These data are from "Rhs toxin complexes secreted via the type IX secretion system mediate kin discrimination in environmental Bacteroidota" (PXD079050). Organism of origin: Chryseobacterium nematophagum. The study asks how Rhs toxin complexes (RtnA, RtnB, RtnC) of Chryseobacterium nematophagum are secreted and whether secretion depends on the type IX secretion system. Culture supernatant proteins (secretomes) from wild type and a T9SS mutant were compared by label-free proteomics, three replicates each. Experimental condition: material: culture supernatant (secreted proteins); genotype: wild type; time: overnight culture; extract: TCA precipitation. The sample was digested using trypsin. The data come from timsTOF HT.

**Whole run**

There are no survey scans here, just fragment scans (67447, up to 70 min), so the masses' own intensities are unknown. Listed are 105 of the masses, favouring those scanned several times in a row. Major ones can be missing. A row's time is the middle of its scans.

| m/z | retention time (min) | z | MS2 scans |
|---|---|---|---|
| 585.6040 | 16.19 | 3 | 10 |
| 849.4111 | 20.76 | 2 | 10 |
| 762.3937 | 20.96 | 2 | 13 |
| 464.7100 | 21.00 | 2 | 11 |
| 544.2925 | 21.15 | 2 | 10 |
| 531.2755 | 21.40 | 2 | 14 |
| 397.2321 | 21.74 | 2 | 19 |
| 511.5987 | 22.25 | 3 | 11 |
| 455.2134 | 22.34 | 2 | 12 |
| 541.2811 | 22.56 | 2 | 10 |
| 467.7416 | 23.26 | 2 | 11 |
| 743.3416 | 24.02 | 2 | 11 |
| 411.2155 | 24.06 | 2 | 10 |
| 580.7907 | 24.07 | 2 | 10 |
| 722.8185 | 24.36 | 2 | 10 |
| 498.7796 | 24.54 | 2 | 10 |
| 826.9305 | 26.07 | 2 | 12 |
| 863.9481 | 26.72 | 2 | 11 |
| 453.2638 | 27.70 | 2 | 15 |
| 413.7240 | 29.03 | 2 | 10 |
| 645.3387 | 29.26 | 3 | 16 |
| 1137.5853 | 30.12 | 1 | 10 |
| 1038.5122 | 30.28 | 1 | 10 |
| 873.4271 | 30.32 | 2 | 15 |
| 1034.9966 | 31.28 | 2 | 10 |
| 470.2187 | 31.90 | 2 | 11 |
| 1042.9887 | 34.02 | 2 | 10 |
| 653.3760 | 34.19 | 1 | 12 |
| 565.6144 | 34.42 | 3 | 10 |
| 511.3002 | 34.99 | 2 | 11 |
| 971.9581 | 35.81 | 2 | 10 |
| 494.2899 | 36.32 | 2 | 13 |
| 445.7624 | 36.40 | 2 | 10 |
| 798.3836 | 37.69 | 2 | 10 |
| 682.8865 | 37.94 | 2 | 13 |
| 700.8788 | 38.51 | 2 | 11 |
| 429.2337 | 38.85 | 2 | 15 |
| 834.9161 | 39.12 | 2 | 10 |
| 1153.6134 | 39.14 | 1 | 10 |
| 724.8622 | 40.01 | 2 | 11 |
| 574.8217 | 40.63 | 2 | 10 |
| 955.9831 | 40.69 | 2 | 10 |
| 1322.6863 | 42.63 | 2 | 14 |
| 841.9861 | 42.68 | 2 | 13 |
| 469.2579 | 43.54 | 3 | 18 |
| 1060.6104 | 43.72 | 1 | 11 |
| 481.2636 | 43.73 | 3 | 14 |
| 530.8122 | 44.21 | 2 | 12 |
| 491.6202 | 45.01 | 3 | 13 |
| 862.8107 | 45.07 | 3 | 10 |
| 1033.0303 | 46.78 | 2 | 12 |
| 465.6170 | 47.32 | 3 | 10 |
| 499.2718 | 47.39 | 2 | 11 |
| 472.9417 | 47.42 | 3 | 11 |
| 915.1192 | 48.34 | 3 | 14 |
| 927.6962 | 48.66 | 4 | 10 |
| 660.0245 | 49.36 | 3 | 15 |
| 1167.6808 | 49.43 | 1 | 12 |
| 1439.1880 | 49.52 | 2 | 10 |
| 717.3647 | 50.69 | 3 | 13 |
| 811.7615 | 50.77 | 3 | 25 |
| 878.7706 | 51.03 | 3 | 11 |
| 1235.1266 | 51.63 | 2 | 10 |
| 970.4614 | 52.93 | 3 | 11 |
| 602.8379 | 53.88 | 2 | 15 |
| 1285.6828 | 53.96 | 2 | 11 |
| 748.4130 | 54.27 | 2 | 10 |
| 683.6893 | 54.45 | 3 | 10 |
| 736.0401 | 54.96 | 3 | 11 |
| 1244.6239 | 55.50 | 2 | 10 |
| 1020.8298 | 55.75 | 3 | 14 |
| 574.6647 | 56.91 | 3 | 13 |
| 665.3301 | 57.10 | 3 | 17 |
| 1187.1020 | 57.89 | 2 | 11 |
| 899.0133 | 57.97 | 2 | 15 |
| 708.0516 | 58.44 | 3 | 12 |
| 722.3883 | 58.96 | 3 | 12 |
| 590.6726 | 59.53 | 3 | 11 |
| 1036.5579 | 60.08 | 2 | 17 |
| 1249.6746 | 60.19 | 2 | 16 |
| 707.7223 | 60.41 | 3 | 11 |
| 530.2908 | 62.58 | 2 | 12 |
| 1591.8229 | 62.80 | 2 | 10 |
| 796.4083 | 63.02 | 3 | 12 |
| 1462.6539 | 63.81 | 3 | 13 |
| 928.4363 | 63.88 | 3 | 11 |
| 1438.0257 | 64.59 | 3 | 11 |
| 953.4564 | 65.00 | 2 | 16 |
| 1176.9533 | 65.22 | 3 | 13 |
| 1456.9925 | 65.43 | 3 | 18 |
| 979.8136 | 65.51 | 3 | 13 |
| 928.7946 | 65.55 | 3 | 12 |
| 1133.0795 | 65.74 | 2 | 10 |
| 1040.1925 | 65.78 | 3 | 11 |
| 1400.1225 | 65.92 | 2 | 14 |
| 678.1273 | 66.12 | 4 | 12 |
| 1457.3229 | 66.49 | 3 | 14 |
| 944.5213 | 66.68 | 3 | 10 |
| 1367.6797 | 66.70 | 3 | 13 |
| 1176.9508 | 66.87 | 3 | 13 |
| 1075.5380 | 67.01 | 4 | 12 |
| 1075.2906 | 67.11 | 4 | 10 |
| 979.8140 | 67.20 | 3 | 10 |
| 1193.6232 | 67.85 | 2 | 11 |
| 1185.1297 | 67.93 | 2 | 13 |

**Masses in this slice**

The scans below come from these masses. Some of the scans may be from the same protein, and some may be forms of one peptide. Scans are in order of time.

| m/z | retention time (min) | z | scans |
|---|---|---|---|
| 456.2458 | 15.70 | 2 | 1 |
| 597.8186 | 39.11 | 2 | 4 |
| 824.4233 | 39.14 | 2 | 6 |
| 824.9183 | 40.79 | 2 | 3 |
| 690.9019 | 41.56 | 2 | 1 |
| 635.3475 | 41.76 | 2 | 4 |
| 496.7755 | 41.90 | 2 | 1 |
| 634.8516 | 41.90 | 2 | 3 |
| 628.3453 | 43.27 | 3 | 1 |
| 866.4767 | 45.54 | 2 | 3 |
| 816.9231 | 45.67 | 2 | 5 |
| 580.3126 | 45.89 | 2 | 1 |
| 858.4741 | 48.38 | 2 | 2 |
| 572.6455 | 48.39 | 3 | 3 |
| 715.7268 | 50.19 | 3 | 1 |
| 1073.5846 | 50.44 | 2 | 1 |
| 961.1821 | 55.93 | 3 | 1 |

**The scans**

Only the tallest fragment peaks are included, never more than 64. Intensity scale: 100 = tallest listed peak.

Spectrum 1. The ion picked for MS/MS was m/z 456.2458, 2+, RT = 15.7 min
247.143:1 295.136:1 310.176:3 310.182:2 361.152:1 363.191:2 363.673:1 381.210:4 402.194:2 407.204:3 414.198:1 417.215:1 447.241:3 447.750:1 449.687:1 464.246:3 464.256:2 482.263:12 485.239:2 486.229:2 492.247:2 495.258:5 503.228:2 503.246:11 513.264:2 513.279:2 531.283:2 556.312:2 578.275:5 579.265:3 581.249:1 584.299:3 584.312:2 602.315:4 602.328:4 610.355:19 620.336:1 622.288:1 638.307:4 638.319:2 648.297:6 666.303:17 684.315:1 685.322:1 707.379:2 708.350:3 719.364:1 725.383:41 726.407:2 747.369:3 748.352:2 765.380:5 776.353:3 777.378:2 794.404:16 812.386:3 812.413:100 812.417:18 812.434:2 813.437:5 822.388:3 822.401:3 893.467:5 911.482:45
Explained peaks:
- 310.176: y2 +YK
- 381.210: y3 +A
- 482.263: y4 +T
- 610.355: y5 +K
- 725.383: y6 +D
- 363.191: y6 2+
- 812.413: y7 +S
- 531.283: b5
- 602.315: b6 +A
- 765.380: b7 +Y
- 464.246: y4-H2O
- 707.379: y6-H2O
- 708.350: y6-NH3
- 794.404: y7-H2O
- 513.264: b5-H2O
- 584.299: b6-H2O
- 747.369: b7-H2O
- 748.352: b7-NH3
- 447.241: precursor-H2O 2+
- 911.482: precursor
Leading candidate: VSDKTAYK (99%)
Protein: T9SS C-terminal target domain-containing protein (D1632_17430, A0A3M7L5T4)

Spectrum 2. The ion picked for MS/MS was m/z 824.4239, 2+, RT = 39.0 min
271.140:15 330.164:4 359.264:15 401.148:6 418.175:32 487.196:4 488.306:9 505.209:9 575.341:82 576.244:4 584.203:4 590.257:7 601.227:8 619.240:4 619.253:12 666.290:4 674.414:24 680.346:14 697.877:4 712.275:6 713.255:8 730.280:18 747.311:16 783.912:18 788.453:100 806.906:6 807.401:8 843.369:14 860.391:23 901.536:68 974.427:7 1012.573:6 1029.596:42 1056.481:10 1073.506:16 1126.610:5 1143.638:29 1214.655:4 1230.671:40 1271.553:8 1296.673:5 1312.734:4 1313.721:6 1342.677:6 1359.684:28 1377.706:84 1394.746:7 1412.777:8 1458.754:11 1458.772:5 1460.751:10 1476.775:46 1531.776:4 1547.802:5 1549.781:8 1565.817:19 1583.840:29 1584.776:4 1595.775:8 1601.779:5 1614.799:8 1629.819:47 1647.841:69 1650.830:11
Explained peaks:
- 359.264: y3 +LVK
- 488.306: y4 +E
- 575.341: y5 +S
- 674.414: y6 +V
- 788.453: y7 +N
- 901.536: y8 +I
- 1029.596: y9 +Q
- 1143.638: y10 +N
- 1230.671: y11 +S
- 1377.706: y12 +M(ox)
- 1476.775: y13 +V
- 271.140: b3 +GNV
- 418.175: b4 +M(ox)
- 505.209: b5 +S
- 619.253: b6 +N
- 747.311: b7 +Q
- 860.391: b8 +I
- 974.427: b9 +N
- 1073.506: b10 +V
- 1012.573: y9-NH3
- 1126.610: y10-NH3
- 1359.684: y12-H2O
- 680.346: y12-H2O 2+
- 1412.777: y13-CH4SO
- 1458.754: y13-H2O
- 401.148: b4-NH3
- 487.196: b5-H2O
- 730.280: b7-NH3
- 843.369: b8-NH3
- 1056.481: b10-NH3
- 1647.841: precursor
- 330.164: SEL internal
Leading candidate: GNVM(ox)SNQINVSELVK (99%)
Protein: T9SS C-terminal target domain-containing protein (D1632_17430, A0A3M7L5T4)

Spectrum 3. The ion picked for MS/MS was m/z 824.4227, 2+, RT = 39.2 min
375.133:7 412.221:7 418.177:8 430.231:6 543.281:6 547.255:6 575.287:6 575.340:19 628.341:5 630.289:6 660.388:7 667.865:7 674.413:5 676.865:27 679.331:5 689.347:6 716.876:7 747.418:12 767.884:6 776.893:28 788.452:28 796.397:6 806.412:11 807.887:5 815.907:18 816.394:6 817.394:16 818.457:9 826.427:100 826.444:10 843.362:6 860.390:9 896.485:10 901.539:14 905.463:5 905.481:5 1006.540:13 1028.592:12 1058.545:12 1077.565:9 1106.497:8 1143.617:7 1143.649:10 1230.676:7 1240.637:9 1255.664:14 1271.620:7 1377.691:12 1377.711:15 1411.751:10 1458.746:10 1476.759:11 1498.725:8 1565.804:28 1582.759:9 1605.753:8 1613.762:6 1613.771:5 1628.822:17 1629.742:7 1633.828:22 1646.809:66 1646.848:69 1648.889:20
Same precursor as scan 2 and at about the same time. The peaks in common include that scan's y5, y6, y7, y8, y10, y11, y12 and y13.
Explained peaks:
- 575.340: y5
- 674.413: y6 +V
- 788.452: y7 +N
- 901.539: y8 +I
- 1143.649: y10 +NQ
- 1230.676: y11 +S
- 1377.711: y12 +M(ox)
- 689.347: y12 2+
- 1476.759: y13 +V
- 418.177: b4
- 860.390: b8
- 1458.746: y13-H2O
- 796.397: b8-CH4SO
- 843.362: b8-NH3
- 815.907: precursor-NH3 2+
Leading candidate: GNVM(ox)SNQINVSELVK (99%)
Protein: T9SS C-terminal target domain-containing protein (D1632_17430, A0A3M7L5T4)

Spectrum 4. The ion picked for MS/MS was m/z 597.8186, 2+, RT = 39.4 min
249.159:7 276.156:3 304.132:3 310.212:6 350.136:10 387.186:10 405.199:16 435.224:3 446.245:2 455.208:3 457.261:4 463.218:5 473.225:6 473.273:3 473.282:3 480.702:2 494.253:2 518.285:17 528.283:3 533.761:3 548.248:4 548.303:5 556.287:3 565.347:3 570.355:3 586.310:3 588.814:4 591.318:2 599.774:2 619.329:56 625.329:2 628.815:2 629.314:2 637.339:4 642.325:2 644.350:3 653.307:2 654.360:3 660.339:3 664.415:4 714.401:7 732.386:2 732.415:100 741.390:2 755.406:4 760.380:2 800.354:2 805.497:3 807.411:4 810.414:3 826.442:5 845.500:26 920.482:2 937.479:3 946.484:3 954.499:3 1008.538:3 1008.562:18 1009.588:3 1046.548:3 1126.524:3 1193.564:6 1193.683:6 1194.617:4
Explained peaks:
- 276.156: y2 +EK
- 405.199: y3 +E
- 518.285: y4 +I
- 619.329: y5 +T
- 732.415: y6 +I
- 845.500: y7 +I
- 1008.562: y8 +Y
- 350.136: b3 +GEY
- 463.218: b4 +I
- 387.186: y3-H2O
- 714.401: y6-H2O
- 435.224: a4
- 588.814: precursor-H2O 2+
- 473.225: TIEE internal
Leading candidate: GEYIITIEEK (99%)
Protein: T9SS C-terminal target domain-containing protein (D1632_17430, A0A3M7L5T4)

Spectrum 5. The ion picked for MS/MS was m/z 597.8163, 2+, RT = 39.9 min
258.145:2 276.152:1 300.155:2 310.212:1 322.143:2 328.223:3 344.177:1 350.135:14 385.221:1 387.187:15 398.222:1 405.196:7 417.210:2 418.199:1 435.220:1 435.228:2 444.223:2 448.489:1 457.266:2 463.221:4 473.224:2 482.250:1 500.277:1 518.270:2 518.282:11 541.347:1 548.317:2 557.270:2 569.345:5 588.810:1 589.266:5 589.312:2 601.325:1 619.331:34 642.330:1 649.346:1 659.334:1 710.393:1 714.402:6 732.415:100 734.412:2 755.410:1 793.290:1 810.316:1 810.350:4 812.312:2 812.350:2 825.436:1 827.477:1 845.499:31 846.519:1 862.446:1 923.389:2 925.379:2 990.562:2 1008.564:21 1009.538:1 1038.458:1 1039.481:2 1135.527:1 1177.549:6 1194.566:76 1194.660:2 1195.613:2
The same precursor as scan 4 and at about the same time. Shared peaks include scan 4's b3, b4, y3, y4, y5, y6, y7 and y8.
Explained peaks:
- 405.196: y3 +EEK
- 518.282: y4 +I
- 619.331: y5 +T
- 732.415: y6 +I
- 845.499: y7 +I
- 1008.564: y8 +Y
- 350.135: b3 +GEY
- 463.221: b4 +I
- 258.145: y2-H2O
- 387.187: y3-H2O
- 500.277: y4-H2O
- 601.325: y5-H2O
- 714.402: y6-H2O
- 659.334: b6-H2O
- 322.143: a3
- 435.228: a4
- 588.810: precursor-H2O 2+
- 310.212: IIT-H2O internal
- 328.223: IIT internal
- 457.266: ITIE internal
- 473.224: TIEE internal
Leading candidate: GEYIITIEEK (99%)
Protein: T9SS C-terminal target domain-containing protein (D1632_17430, A0A3M7L5T4)

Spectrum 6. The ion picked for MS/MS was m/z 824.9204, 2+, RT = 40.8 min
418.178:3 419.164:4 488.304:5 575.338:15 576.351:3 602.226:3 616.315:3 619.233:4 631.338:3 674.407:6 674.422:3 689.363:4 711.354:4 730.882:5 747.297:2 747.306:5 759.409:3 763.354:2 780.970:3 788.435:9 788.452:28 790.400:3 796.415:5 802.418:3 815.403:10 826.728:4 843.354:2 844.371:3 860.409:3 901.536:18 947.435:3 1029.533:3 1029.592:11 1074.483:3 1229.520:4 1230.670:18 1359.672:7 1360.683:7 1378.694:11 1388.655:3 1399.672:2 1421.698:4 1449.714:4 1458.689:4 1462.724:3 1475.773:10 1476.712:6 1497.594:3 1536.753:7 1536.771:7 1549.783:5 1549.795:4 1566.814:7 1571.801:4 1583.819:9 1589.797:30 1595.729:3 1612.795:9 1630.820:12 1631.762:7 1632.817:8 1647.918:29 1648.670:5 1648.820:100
Explained peaks:
- 488.304: y4
- 575.338: y5 +S
- 674.407: y6 +V
- 788.452: y7 +N
- 901.536: y8 +I
- 1029.592: y9 +Q
- 1230.670: y11 +SN
- 689.363: y12 2+ +M(ox)
- 418.178: b4
- 747.306: b7 +SNQ
- 860.409: b8 +I
- 1359.672: y12-H2O
- 1360.683: y12-NH3
- 602.226: b6-NH3
- 843.354: b8-NH3
- 815.403: precursor-H2O 2+
Leading candidate: GNVM(ox)SNQINVSELVK with an M+1 precursor (70%) or GN(deam)VM(ox)SNQINVSELVK (20%)
Protein: T9SS C-terminal target domain-containing protein (D1632_17430, A0A3M7L5T4)

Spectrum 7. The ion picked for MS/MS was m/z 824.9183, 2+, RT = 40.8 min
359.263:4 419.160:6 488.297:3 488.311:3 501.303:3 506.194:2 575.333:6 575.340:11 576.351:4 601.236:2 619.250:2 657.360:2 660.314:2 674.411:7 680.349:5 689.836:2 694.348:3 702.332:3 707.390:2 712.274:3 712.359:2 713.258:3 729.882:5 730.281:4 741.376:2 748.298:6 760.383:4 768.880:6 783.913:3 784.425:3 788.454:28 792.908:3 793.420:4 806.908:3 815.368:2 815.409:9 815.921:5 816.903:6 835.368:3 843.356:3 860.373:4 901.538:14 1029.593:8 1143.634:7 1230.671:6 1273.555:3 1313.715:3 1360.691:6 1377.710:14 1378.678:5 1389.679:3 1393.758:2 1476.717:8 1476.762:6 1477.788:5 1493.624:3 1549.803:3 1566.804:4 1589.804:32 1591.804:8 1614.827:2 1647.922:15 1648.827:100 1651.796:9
Against scan 2, the neutral mass is about 0.99 Da heavier. The peaks in common include scan 2's y6, y7, y8, y9, y10, y11, y12 and y13. Moved by the same mass: that scan's b4 to 419.160, b5 to 506.194, b7 to 748.298.
Explained peaks:
- 359.263: y3 +LVK
- 488.311: y4 +E
- 575.340: y5 +S
- 674.411: y6 +V
- 788.454: y7 +N
- 901.538: y8 +I
- 1029.593: y9 +Q
- 1143.634: y10 +N
- 1230.671: y11 +S
- 1377.710: y12 +M(ox)
- 1476.762: y13 +V
- 1591.804: y14 +N(deam)
- 419.160: b4
- 506.194: b5 +S
- 748.298: b7 +NQ
- 1313.715: y12-CH4SO
- 1360.691: y12-NH3
- 680.349: y12-H2O 2+
- 729.882: y13-H2O 2+
- 730.281: b7-H2O
- 1273.555: b12-NH3
- 1648.827: precursor
Leading candidate: GN(deam)VM(ox)SNQINVSELVK (95%)
Protein: T9SS C-terminal target domain-containing protein (D1632_17430, A0A3M7L5T4)

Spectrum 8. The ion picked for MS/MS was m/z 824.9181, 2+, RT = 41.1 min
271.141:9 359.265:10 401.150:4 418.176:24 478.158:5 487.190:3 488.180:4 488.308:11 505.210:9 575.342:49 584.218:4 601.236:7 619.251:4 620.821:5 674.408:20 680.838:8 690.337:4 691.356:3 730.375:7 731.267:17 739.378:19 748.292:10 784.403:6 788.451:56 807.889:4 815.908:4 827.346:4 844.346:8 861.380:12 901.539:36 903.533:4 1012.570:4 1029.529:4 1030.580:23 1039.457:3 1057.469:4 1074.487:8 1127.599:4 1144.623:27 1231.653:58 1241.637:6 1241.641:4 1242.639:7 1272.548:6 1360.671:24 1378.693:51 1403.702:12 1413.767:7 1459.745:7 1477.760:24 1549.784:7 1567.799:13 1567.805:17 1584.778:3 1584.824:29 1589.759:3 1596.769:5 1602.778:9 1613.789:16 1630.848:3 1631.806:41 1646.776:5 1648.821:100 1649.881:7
Same precursor as scan 7 and at about the same time. A modification may sit on another residue here, which would move the fragments between the two sites. Shared peaks include scan 7's b7, y3, y4, y5, y6, y7 and y8.
Explained peaks:
- 359.265: y3 +LVK
- 488.308: y4 +E
- 575.342: y5 +S
- 674.408: y6 +V
- 788.451: y7 +N
- 901.539: y8 +I
- 1030.580: y9 +Q(deam)
- 1144.623: y10 +N
- 1231.653: y11 +S
- 1378.693: y12 +M(ox)
- 1477.760: y13 +V
- 739.378: y13 2+
- 271.141: b3 +GNV
- 418.176: b4 +M(ox)
- 505.210: b5 +S
- 619.251: b6 +N
- 748.292: b7 +Q(deam)
- 861.380: b8 +I
- 1074.487: b10 +NV
- 1012.570: y9-H2O
- 1127.599: y10-NH3
- 1360.671: y12-H2O
- 680.838: y12-H2O 2+
- 1413.767: y13-CH4SO
- 1459.745: y13-H2O
- 730.375: y13-H2O 2+
- 401.150: b4-NH3
- 488.180: b5-NH3
- 601.236: b6-H2O
- 731.267: b7-NH3
- 844.346: b8-NH3
- 1057.469: b10-NH3
- 1272.548: b12-H2O
- 815.908: precursor-H2O 2+
- 1648.821: precursor
- 478.158: M(ox)SNQ(deam) internal
Leading candidate: GNVM(ox)SNQ(deam)INVSELVK (99%)
Protein: T9SS C-terminal target domain-containing protein (D1632_17430, A0A3M7L5T4)

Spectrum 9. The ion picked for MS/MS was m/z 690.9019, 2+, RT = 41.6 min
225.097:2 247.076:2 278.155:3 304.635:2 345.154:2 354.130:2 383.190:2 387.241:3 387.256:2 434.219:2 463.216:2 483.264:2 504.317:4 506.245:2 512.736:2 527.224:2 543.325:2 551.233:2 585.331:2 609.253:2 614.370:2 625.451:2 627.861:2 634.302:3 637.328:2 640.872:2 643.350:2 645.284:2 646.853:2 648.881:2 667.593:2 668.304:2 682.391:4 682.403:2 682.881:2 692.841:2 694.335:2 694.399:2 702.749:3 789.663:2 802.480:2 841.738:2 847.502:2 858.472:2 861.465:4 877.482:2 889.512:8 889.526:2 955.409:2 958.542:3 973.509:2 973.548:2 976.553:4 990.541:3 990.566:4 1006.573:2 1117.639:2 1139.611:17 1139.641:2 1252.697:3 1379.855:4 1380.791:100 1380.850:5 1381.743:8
Explained peaks:
- 278.155: y2 +MK
- 504.317: y4 +LI
- 802.480: y7 +IGQ
- 889.512: y8 +S
- 976.553: y9 +S
- 1139.611: y10 +Y
- 1252.697: y11 +I
- 877.482: b8
- 990.566: b9 +L
- 958.542: y9-H2O
- 387.241: b3-H2O
- 973.548: b9-NH3
- 543.325: b10-H2O 2+
- 682.391: precursor-NH3 2+
- 1380.791: precursor
Leading candidate: KIYSSIGQLIMK (99%)
Protein: T9SS C-terminal target domain-containing protein (D1632_17430, A0A3M7L5T4)

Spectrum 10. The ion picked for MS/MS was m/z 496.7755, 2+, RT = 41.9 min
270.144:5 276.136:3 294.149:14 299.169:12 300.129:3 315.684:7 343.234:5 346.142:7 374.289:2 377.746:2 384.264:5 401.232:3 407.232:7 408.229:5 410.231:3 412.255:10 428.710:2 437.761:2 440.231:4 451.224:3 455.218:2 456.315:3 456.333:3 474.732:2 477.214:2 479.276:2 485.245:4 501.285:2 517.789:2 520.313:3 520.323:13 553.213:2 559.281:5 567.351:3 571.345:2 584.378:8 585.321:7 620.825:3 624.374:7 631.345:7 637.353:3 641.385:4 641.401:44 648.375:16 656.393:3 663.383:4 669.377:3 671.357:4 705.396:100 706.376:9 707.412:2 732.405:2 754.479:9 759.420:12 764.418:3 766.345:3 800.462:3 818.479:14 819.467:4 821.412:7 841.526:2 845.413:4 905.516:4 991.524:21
Explained peaks:
- 294.149: y2 +M(ox)K
- 407.232: y3 +I
- 520.313: y4 +L
- 648.375: y5 +Q
- 705.396: y6 +G
- 818.479: y7 +I
- 905.516: y8 +S
- 276.136: y2-H2O
- 343.234: y3-CH4SO
- 456.315: y4-CH4SO
- 584.378: y5-CH4SO
- 631.345: y5-NH3
- 641.401: y6-CH4SO
- 754.479: y7-CH4SO
- 401.232: y7-NH3 2+
- 270.144: b3-H2O
- 299.169: IGQ internal
- 412.255: IGQL internal
Leading candidate: SSIGQLIM(ox)K (99%)
Protein: T9SS C-terminal target domain-containing protein (D1632_17430, A0A3M7L5T4)

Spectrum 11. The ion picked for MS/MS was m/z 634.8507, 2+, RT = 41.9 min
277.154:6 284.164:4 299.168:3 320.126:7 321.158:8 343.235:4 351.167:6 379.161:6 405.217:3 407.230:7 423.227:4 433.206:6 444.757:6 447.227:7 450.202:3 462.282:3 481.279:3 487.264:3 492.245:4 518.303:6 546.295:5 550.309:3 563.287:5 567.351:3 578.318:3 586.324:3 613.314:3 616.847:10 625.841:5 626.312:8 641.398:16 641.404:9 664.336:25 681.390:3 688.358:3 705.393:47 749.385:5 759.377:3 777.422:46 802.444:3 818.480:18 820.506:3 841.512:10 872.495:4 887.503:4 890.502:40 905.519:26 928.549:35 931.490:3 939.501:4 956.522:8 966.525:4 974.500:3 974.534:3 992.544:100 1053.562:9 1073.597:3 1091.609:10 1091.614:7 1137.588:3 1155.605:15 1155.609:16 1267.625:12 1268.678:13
Against scan 10, this peptide measures about 276.15 Da heavier. Recurring here: scan 10's y3, y6, y7 and y8.
Explained peaks:
- 407.230: y3 +IM(ox)K
- 705.393: y6 +GQL
- 818.480: y7 +I
- 905.519: y8 +S
- 992.544: y9 +S
- 1155.609: y10 +Y
- 277.154: b2 +IY
- 749.385: b7
- 343.235: y3-CH4SO
- 641.398: y6-CH4SO
- 688.358: y6-NH3
- 841.512: y8-CH4SO
- 887.503: y8-H2O
- 928.549: y9-CH4SO
- 974.534: y9-H2O
- 1091.609: y10-CH4SO
- 1137.588: y10-H2O
- 433.206: b4-H2O
- 546.295: b5-H2O
- 625.841: precursor-H2O 2+
Leading candidate: IYSSIGQLIM(ox)K (99%)
Protein: T9SS C-terminal target domain-containing protein (D1632_17430, A0A3M7L5T4)

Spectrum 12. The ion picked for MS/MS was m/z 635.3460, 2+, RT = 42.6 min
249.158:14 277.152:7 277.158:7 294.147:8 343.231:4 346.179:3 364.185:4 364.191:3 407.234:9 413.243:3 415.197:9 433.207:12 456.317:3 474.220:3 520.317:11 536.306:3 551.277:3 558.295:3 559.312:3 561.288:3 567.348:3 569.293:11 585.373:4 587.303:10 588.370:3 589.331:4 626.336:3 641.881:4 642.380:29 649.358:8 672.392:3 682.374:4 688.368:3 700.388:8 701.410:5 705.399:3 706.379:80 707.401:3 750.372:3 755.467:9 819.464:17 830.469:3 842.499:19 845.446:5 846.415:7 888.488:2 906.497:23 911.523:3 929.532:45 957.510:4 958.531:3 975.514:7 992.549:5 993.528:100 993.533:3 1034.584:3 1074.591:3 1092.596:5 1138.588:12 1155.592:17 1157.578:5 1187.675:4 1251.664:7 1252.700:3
Compared with scan 11, the neutral mass is about 0.99 Da heavier. Shared peaks include scan 11's b2 and y3. Shifted by that mass: that scan's b7 to 750.372, y6 to 706.379, y7 to 819.464, y8 to 906.497, y9 to 993.528.
Explained peaks:
- 294.147: y2 +M(ox)K
- 407.234: y3 +I
- 520.317: y4 +L
- 649.358: y5 +Q(deam)
- 706.379: y6 +G
- 819.464: y7 +I
- 906.497: y8 +S
- 993.528: y9 +S
- 277.152: b2 +IY
- 364.185: b3 +S
- 750.372: b7
- 343.231: y3-CH4SO
- 456.317: y4-CH4SO
- 642.380: y6-CH4SO
- 755.467: y7-CH4SO
- 842.499: y8-CH4SO
- 888.488: y8-H2O
- 929.532: y9-CH4SO
- 975.514: y9-H2O
- 1092.596: y10-CH4SO
- 1138.588: y10-H2O
- 346.179: b3-H2O
- 433.207: b4-H2O
- 845.446: b8-H2O
- 846.415: b8-NH3
- 958.531: b9-H2O
- 249.158: a2
- 626.336: precursor-H2O 2+
Leading candidate: IYSSIGQ(deam)LIM(ox)K (99%)
Protein: T9SS C-terminal target domain-containing protein (D1632_17430, A0A3M7L5T4)

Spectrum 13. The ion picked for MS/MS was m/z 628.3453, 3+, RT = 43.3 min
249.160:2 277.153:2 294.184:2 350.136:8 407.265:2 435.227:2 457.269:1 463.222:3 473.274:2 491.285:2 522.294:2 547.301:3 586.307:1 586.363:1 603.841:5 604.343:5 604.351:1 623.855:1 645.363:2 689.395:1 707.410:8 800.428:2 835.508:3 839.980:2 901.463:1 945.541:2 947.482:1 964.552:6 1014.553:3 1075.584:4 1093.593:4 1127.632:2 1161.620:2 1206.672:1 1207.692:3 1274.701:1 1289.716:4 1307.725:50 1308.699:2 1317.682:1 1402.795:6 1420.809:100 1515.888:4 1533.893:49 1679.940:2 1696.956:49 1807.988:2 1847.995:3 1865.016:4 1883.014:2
Compared with scan 4, this peptide measures about 688.39 Da heavier. Shared peaks include scan 4's b3 and b4. Moved by the same mass: that scan's y2 to 964.552 (y8 here), y3 to 1093.593 (y9 here), y4 to 1206.672 (y10 here), y5 to 1307.725 (y11 here), y6 to 1420.809 (y12 here).
Explained peaks:
- 294.184: y2 +FK
- 407.265: y3 +I
- 522.294: y4 +D
- 707.410: y6 +GK
- 835.508: y7 +K
- 964.552: y8 +E
- 1093.593: y9 +E
- 547.301: y9 2+
- 1206.672: y10 +I
- 603.841: y10 2+
- 1307.725: y11 +T
- 1420.809: y12 +I
- 1533.893: y13 +I
- 1696.956: y14 +Y
- 350.136: b3 +GEY
- 463.222: b4 +I
- 277.153: y2-NH3
- 689.395: y6-H2O
- 1075.584: y9-H2O
- 1289.716: y11-H2O
- 645.363: y11-H2O 2+
- 1402.795: y12-H2O
- 1515.888: y13-H2O
- 1679.940: y14-NH3
- 839.980: y14-H2O 2+
- 1807.988: y15-H2O
- 901.463: b8-H2O
- 435.227: a4
- 1883.014: precursor
- 457.269: ITIE internal
- 491.285: YIIT internal
- 604.343: y10 2+ 13C
Leading candidate: GEYIITIEEKGKDIFK (99%)
Protein: T9SS C-terminal target domain-containing protein (D1632_17430, A0A3M7L5T4)

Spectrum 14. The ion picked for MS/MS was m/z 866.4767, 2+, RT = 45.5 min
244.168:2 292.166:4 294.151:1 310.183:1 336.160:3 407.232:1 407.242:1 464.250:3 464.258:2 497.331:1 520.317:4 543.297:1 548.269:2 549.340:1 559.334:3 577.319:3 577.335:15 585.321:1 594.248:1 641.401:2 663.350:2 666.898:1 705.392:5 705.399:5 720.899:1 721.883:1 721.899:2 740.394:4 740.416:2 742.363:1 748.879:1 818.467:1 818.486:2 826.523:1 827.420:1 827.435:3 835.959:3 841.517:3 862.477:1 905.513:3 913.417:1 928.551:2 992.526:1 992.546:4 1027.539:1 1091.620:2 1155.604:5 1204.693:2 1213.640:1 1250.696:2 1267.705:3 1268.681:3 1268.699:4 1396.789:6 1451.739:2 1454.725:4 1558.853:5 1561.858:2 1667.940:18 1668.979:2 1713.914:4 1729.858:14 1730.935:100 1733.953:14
Relative to scan 11, this peptide measures about 463.25 Da heavier. Recurring here: that scan's y3, y6, y7, y8, y9 and y10. Shifted by that mass: scan 11's b2 to 740.394 (b6 here).
Explained peaks:
- 294.151: y2 +M(ox)K
- 407.232: y3 +I
- 520.317: y4 +L
- 705.399: y6 +GQ
- 818.486: y7 +I
- 905.513: y8 +S
- 992.546: y9 +S
- 1155.604: y10 +Y
- 1268.699: y11 +I
- 1396.789: y12 +K
- 336.160: b3 +TAY
- 464.250: b4 +K
- 577.335: b5 +I
- 740.394: b6 +Y
- 827.435: b7 +S
- 1027.539: b9 +SI
- 663.350: b12 2+ +GQL
- 641.401: y6-CH4SO
- 841.517: y8-CH4SO
- 928.551: y9-CH4SO
- 1204.693: y11-CH4SO
- 1250.696: y11-H2O
- 559.334: b5-H2O
- 549.340: a5
Leading candidate: TAYKIYSSIGQLIM(ox)K (99%)
Protein: T9SS C-terminal target domain-containing protein (D1632_17430, A0A3M7L5T4)

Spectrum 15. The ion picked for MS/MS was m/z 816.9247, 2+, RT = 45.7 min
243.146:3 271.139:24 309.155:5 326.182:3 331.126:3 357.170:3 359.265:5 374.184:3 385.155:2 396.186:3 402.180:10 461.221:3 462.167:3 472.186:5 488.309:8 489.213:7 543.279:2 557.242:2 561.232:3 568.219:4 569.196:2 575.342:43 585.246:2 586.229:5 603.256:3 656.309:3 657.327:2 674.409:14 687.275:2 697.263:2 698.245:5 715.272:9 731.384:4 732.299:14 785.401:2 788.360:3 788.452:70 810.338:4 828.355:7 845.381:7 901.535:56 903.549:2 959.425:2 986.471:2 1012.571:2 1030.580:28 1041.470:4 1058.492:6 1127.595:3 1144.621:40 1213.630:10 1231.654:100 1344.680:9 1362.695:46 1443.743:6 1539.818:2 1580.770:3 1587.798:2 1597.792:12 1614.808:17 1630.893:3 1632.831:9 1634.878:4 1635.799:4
Relative to scan 8, the neutral mass is about 15.99 Da lighter. The peaks in common include that scan's y4, y5, y6, y7, y8, y9, y10 and y11. Moved by the same mass: scan 8's b4 to 402.180, b5 to 489.213, b6 to 603.256, b7 to 732.299, b8 to 845.381.
Explained peaks:
- 359.265: y3 +LVK
- 488.309: y4 +E
- 575.342: y5 +S
- 674.409: y6 +V
- 788.452: y7 +N
- 901.535: y8 +I
- 1030.580: y9 +Q(deam)
- 1144.621: y10 +N
- 1231.654: y11 +S
- 1362.695: y12 +M
- 731.384: y13 2+ +V
- 271.139: b3 +GNV
- 402.180: b4 +M
- 489.213: b5 +S
- 603.256: b6 +N
- 732.299: b7 +Q(deam)
- 845.381: b8 +I
- 959.425: b9 +N
- 1058.492: b10 +V
- 1012.571: y9-H2O
- 1127.595: y10-NH3
- 1344.680: y12-H2O
- 1443.743: y13-H2O
- 385.155: b4-NH3
- 472.186: b5-NH3
- 585.246: b6-H2O
- 586.229: b6-NH3
- 715.272: b7-NH3
- 828.355: b8-NH3
- 1041.470: b10-NH3
- 243.146: a3
- 374.184: a4
- 461.221: a5
- 1632.831: precursor
- 331.126: SNQ(deam) internal
- 462.167: MSNQ(deam) internal
Leading candidate: GNVMSNQ(deam)INVSELVK (99%)
Protein: T9SS C-terminal target domain-containing protein (D1632_17430, A0A3M7L5T4)

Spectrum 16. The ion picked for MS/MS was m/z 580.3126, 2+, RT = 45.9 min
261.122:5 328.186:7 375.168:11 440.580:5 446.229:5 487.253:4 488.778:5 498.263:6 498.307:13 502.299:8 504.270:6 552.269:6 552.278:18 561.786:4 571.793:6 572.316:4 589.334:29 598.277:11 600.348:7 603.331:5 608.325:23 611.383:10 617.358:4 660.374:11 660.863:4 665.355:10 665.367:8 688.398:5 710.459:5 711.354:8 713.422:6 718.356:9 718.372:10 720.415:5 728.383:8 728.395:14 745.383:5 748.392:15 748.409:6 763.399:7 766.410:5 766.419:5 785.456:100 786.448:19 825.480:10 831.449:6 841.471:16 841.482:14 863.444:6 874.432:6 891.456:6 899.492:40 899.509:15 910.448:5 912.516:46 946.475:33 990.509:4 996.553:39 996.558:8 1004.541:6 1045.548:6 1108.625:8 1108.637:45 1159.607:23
Explained peaks:
- 502.299: y4
- 589.334: y5 +S
- 688.398: y6 +V
- 785.456: y7 +P
- 899.492: y8 +N
- 996.553: y9 +P
- 261.122: b2 +YP
- 375.168: b3 +N
- 571.793: precursor-NH3 2+
- 1159.607: precursor
- 328.186: DVL internal
Leading candidate: YPNPVSDVLR (99%)
Protein: T9SS C-terminal target domain-containing protein (D1632_17430, A0A3M7L5T4)

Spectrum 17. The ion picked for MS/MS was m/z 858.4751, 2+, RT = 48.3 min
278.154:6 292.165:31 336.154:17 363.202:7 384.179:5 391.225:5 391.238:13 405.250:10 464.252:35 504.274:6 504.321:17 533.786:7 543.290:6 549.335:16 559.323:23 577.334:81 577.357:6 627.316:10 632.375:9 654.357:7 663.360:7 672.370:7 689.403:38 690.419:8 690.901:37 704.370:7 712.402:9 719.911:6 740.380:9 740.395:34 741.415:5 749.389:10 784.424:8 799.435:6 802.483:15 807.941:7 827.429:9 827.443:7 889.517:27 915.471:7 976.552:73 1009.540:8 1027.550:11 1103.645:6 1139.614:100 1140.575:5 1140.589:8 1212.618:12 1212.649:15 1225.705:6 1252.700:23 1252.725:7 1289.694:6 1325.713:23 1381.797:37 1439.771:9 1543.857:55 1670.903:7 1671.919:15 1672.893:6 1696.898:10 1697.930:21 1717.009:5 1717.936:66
Relative to scan 14, the neutral mass is about 16.00 Da lighter. The peaks in common include that scan's b3, b4, b5, b6, b7, b9 and b12 2+. Moved by the same mass: that scan's y2 to 278.154, y3 to 391.238, y4 to 504.321, y6 to 689.403, y7 to 802.483.
Explained peaks:
- 278.154: y2 +MK
- 391.238: y3 +I
- 504.321: y4 +L
- 632.375: y5 +Q
- 689.403: y6 +G
- 802.483: y7 +I
- 889.517: y8 +S
- 976.552: y9 +S
- 1139.614: y10 +Y
- 1252.700: y11 +I
- 690.901: y12 2+ +K
- 1543.857: y13 +Y
- 807.941: y14 2+ +A
- 336.154: b3 +TAY
- 464.252: b4 +K
- 577.334: b5 +I
- 740.395: b6 +Y
- 827.429: b7 +S
- 1027.550: b9 +SI
- 1212.618: b11 +GQ
- 1325.713: b12 +L
- 663.360: b12 2+
- 719.911: b13 2+ +I
- 672.370: y6-NH3
- 799.435: y14-NH3 2+
- 559.323: b5-H2O
- 1009.540: b9-H2O
- 533.786: b10-H2O 2+
- 654.357: b12-H2O 2+
- 712.402: a6
- 292.165: YK internal
- 363.202: AYK internal
- 405.250: YKI internal
Leading candidate: TAYKIYSSIGQLIMK (99%)
Protein: T9SS C-terminal target domain-containing protein (D1632_17430, A0A3M7L5T4)

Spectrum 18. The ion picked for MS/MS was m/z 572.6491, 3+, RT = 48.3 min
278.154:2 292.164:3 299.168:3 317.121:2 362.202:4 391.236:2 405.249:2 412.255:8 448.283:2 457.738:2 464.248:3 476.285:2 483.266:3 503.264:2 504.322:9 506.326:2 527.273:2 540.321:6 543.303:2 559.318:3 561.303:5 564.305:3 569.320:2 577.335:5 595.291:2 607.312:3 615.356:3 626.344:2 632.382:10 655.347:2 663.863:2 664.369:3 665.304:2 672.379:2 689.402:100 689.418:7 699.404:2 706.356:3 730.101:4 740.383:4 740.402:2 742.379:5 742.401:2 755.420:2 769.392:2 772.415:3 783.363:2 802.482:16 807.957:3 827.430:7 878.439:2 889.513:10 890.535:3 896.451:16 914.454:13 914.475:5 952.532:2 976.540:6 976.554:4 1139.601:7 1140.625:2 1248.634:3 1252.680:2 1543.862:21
The same neutral mass as scan 17, at another charge and at about the same time. The peaks in common include scan 17's y6, y7, y8, y9, y10, y11, y13 and y14 2+.
Explained peaks:
- 278.154: y2 +MK
- 391.236: y3 +I
- 504.322: y4 +L
- 632.382: y5 +Q
- 689.402: y6 +G
- 802.482: y7 +I
- 889.513: y8 +S
- 976.554: y9 +S
- 1139.601: y10 +Y
- 1252.680: y11 +I
- 1543.862: y13 +YK
- 807.957: y14 2+ +A
- 464.248: b4
- 577.335: b5 +I
- 740.402: b6 +Y
- 827.430: b7 +S
- 914.454: b8 +S
- 457.738: b8 2+
- 615.356: y5-NH3
- 672.379: y6-NH3
- 561.303: y10-H2O 2+
- 559.318: b5-H2O
- 896.451: b8-H2O
- 292.164: YK internal
- 405.249: YKI internal
- 412.255: IGQL internal
- 476.285: AYKI internal
Leading candidate: TAYKIYSSIGQLIMK (99%)
Protein: T9SS C-terminal target domain-containing protein (D1632_17430, A0A3M7L5T4)

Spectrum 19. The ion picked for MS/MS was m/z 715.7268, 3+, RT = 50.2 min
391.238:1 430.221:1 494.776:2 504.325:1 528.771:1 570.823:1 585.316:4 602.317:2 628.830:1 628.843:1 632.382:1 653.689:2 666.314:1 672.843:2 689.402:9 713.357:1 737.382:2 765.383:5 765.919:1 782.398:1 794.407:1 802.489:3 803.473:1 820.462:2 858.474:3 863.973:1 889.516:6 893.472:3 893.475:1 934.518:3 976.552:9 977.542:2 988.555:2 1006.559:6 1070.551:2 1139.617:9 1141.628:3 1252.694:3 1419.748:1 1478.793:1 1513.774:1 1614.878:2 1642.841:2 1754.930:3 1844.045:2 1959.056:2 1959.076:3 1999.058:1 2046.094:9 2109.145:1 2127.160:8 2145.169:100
Compared with scan 17, this peptide measures about 429.22 Da heavier. Shared peaks include that scan's y4, y5, y6, y7, y8, y9, y10 and y11. Moved by the same mass, divided by the ion's charge: that scan's b3 to 765.383 (b7 here), b4 to 893.472 (b8 here), b5 to 1006.559 (b9 here), b12 to 1754.930 (b16 here), b13 2+ to 934.518 (b17 2+ here).
Explained peaks:
- 391.238: y3 +IMK
- 504.325: y4 +L
- 632.382: y5 +Q
- 689.402: y6 +G
- 802.489: y7 +I
- 889.516: y8 +S
- 976.552: y9 +S
- 1139.617: y10 +Y
- 1252.694: y11 +I
- 1614.878: y14 +AYK
- 858.474: y15 2+ +T
- 1844.045: y16 +K
- 1959.056: y17 +D
- 653.689: y17 3+
- 2046.094: y18 +S
- 602.317: b6
- 765.383: b7 +Y
- 893.472: b8 +K
- 1006.559: b9 +I
- 585.316: b10 2+ +Y
- 628.830: b11 2+ +S
- 1513.774: b14 +SIG
- 1754.930: b16 +QL
- 934.518: b17 2+ +I
- 1999.058: b18 +M
- 988.555: b9-H2O
- 494.776: b9-H2O 2+
- 737.382: a7
- 2145.169: precursor
Leading candidate: VSDKTAYKIYSSIGQLIMK (99%)
Protein: T9SS C-terminal target domain-containing protein (D1632_17430, A0A3M7L5T4)

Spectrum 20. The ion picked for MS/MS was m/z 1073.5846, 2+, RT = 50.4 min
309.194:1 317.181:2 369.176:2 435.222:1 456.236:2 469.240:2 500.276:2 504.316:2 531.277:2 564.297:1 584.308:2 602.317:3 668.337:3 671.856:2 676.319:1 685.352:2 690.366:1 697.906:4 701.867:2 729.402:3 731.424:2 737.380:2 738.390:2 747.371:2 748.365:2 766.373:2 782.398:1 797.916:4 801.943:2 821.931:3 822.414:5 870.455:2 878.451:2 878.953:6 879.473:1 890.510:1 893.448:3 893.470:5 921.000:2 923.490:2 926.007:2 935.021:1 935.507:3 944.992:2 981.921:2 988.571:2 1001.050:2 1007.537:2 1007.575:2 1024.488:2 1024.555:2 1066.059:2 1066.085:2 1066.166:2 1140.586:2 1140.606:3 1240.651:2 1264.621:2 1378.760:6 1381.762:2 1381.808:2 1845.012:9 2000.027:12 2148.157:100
Against scan 19, the neutral mass is about 1.00 Da heavier. The peaks in common include that scan's b6, b8 and y4. Shifted by that mass, divided by the ion's charge: scan 19's b17 2+ to 935.021, b18 to 2000.027, y8 to 890.510, y10 to 1140.606, y16 to 1845.012.
Explained peaks:
- 504.316: y4
- 890.510: y8
- 1140.606: y10 +YS
- 1381.762: y12 +KI
- 1845.012: y16
- 531.277: b5
- 602.317: b6 +A
- 893.470: b8 +YK
- 821.931: b15 2+
- 878.451: b16 2+ +L
- 935.021: b17 2+ +I
- 2000.027: b18 +M
- 584.308: b6-H2O
- 747.371: b7-H2O
- 748.365: b7-NH3
- 926.007: b17-H2O 2+
Leading candidate: VSDKTAYKIYSSIGQ(deam)LIMK (90%)
Protein: T9SS C-terminal target domain-containing protein (D1632_17430, A0A3M7L5T4)

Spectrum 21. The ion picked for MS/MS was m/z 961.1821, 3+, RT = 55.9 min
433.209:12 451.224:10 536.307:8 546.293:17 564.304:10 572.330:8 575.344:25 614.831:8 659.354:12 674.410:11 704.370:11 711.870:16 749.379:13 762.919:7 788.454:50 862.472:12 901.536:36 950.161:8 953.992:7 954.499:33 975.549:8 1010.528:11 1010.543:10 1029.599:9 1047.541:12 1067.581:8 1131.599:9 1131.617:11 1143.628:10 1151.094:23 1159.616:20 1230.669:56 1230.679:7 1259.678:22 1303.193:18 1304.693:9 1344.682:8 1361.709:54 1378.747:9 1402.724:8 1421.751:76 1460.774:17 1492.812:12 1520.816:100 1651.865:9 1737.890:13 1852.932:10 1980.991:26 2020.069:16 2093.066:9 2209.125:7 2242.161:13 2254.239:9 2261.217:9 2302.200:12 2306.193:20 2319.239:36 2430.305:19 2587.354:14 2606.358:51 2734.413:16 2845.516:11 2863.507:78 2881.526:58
Compared with scan 2, the neutral mass is about 1233.69 Da heavier. Shared peaks include scan 2's y5, y6, y7, y8, y9, y10 and y11. Shifted by that mass: that scan's b4 to 1651.865 (b15 here), b6 to 1852.932 (b17 here), b7 to 1980.991 (b18 here).
Explained peaks:
- 575.344: y5
- 674.410: y6 +V
- 788.454: y7 +N
- 901.536: y8 +I
- 1029.599: y9 +Q
- 1143.628: y10 +N
- 572.330: y10 2+
- 1230.669: y11 +S
- 1361.709: y12 +M
- 1460.774: y13 +V
- 953.992: y17 2+
- 2020.069: y18 +I
- 1010.528: y18 2+
- 2261.217: y20 +QL
- 1159.616: y21 2+ +G
- 1259.678: y23 2+ +SI
- 1303.193: y24 2+ +S
- 451.224: b4
- 564.304: b5 +I
- 749.379: b7 +GQ
- 862.472: b8 +L
- 975.549: b9 +I
- 1421.751: b13
- 1520.816: b14 +V
- 1651.865: b15 +M
- 1852.932: b17 +SN
- 1980.991: b18 +Q
- 1047.541: b19 2+ +I
- 1344.682: y12-NH3
- 2254.239: y21-CH4SO
- 1151.094: y21-NH3 2+
- 2587.354: y24-H2O
- 433.209: b4-H2O
- 546.293: b5-H2O
- 536.307: a5
- 2881.526: precursor
Leading candidate: IYSSIGQLIM(ox)KGNVMSNQINVSELVK (99%)
Protein: T9SS C-terminal target domain-containing protein (D1632_17430, A0A3M7L5T4)

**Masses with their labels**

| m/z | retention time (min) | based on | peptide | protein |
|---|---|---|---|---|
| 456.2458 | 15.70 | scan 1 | VSDKTAYK | T9SS C-terminal target domain-containing protein (A0A3M7L5T4) |
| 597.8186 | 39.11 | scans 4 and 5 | GEYIITIEEK | T9SS C-terminal target domain-containing protein (A0A3M7L5T4) |
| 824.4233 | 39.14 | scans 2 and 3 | GNVM(ox)SNQINVSELVK | T9SS C-terminal target domain-containing protein (A0A3M7L5T4) |
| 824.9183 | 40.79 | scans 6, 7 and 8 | GNVM(ox)SNQ(deam)INVSELVK | T9SS C-terminal target domain-containing protein (A0A3M7L5T4) |
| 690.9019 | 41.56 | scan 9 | KIYSSIGQLIMK | T9SS C-terminal target domain-containing protein (A0A3M7L5T4) |
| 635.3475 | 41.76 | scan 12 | IYSSIGQ(deam)LIM(ox)K | T9SS C-terminal target domain-containing protein (A0A3M7L5T4) |
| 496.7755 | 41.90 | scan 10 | SSIGQLIM(ox)K | T9SS C-terminal target domain-containing protein (A0A3M7L5T4) |
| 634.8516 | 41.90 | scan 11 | IYSSIGQLIM(ox)K | T9SS C-terminal target domain-containing protein (A0A3M7L5T4) |
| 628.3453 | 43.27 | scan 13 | GEYIITIEEKGKDIFK | T9SS C-terminal target domain-containing protein (A0A3M7L5T4) |
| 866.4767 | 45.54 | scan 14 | TAYKIYSSIGQLIM(ox)K | T9SS C-terminal target domain-containing protein (A0A3M7L5T4) |
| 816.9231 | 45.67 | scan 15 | GNVMSNQ(deam)INVSELVK | T9SS C-terminal target domain-containing protein (A0A3M7L5T4) |
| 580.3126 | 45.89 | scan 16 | YPNPVSDVLR | T9SS C-terminal target domain-containing protein (A0A3M7L5T4) |
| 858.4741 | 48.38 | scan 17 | TAYKIYSSIGQLIMK | T9SS C-terminal target domain-containing protein (A0A3M7L5T4) |
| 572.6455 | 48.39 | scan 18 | TAYKIYSSIGQLIMK | T9SS C-terminal target domain-containing protein (A0A3M7L5T4) |
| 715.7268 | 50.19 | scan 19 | VSDKTAYKIYSSIGQLIMK | T9SS C-terminal target domain-containing protein (A0A3M7L5T4) |
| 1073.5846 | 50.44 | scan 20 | VSDKTAYKIYSSIGQ(deam)LIMK | T9SS C-terminal target domain-containing protein (A0A3M7L5T4) |
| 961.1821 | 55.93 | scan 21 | IYSSIGQLIM(ox)KGNVMSNQINVSELVK | T9SS C-terminal target domain-containing protein (A0A3M7L5T4) |

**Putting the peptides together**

- Scans 1, 2, 3, 4, 5, 6, 7, 8, 9, 10, 11, 12, 13, 14, 15, 16, 17, 18, 19, 20 and 21: 11 peptides of T9SS C-terminal target domain-containing protein (D1632_17430, A0A3M7L5T4). These scans cover residues 900-909 and 913-962 of its 968 residues.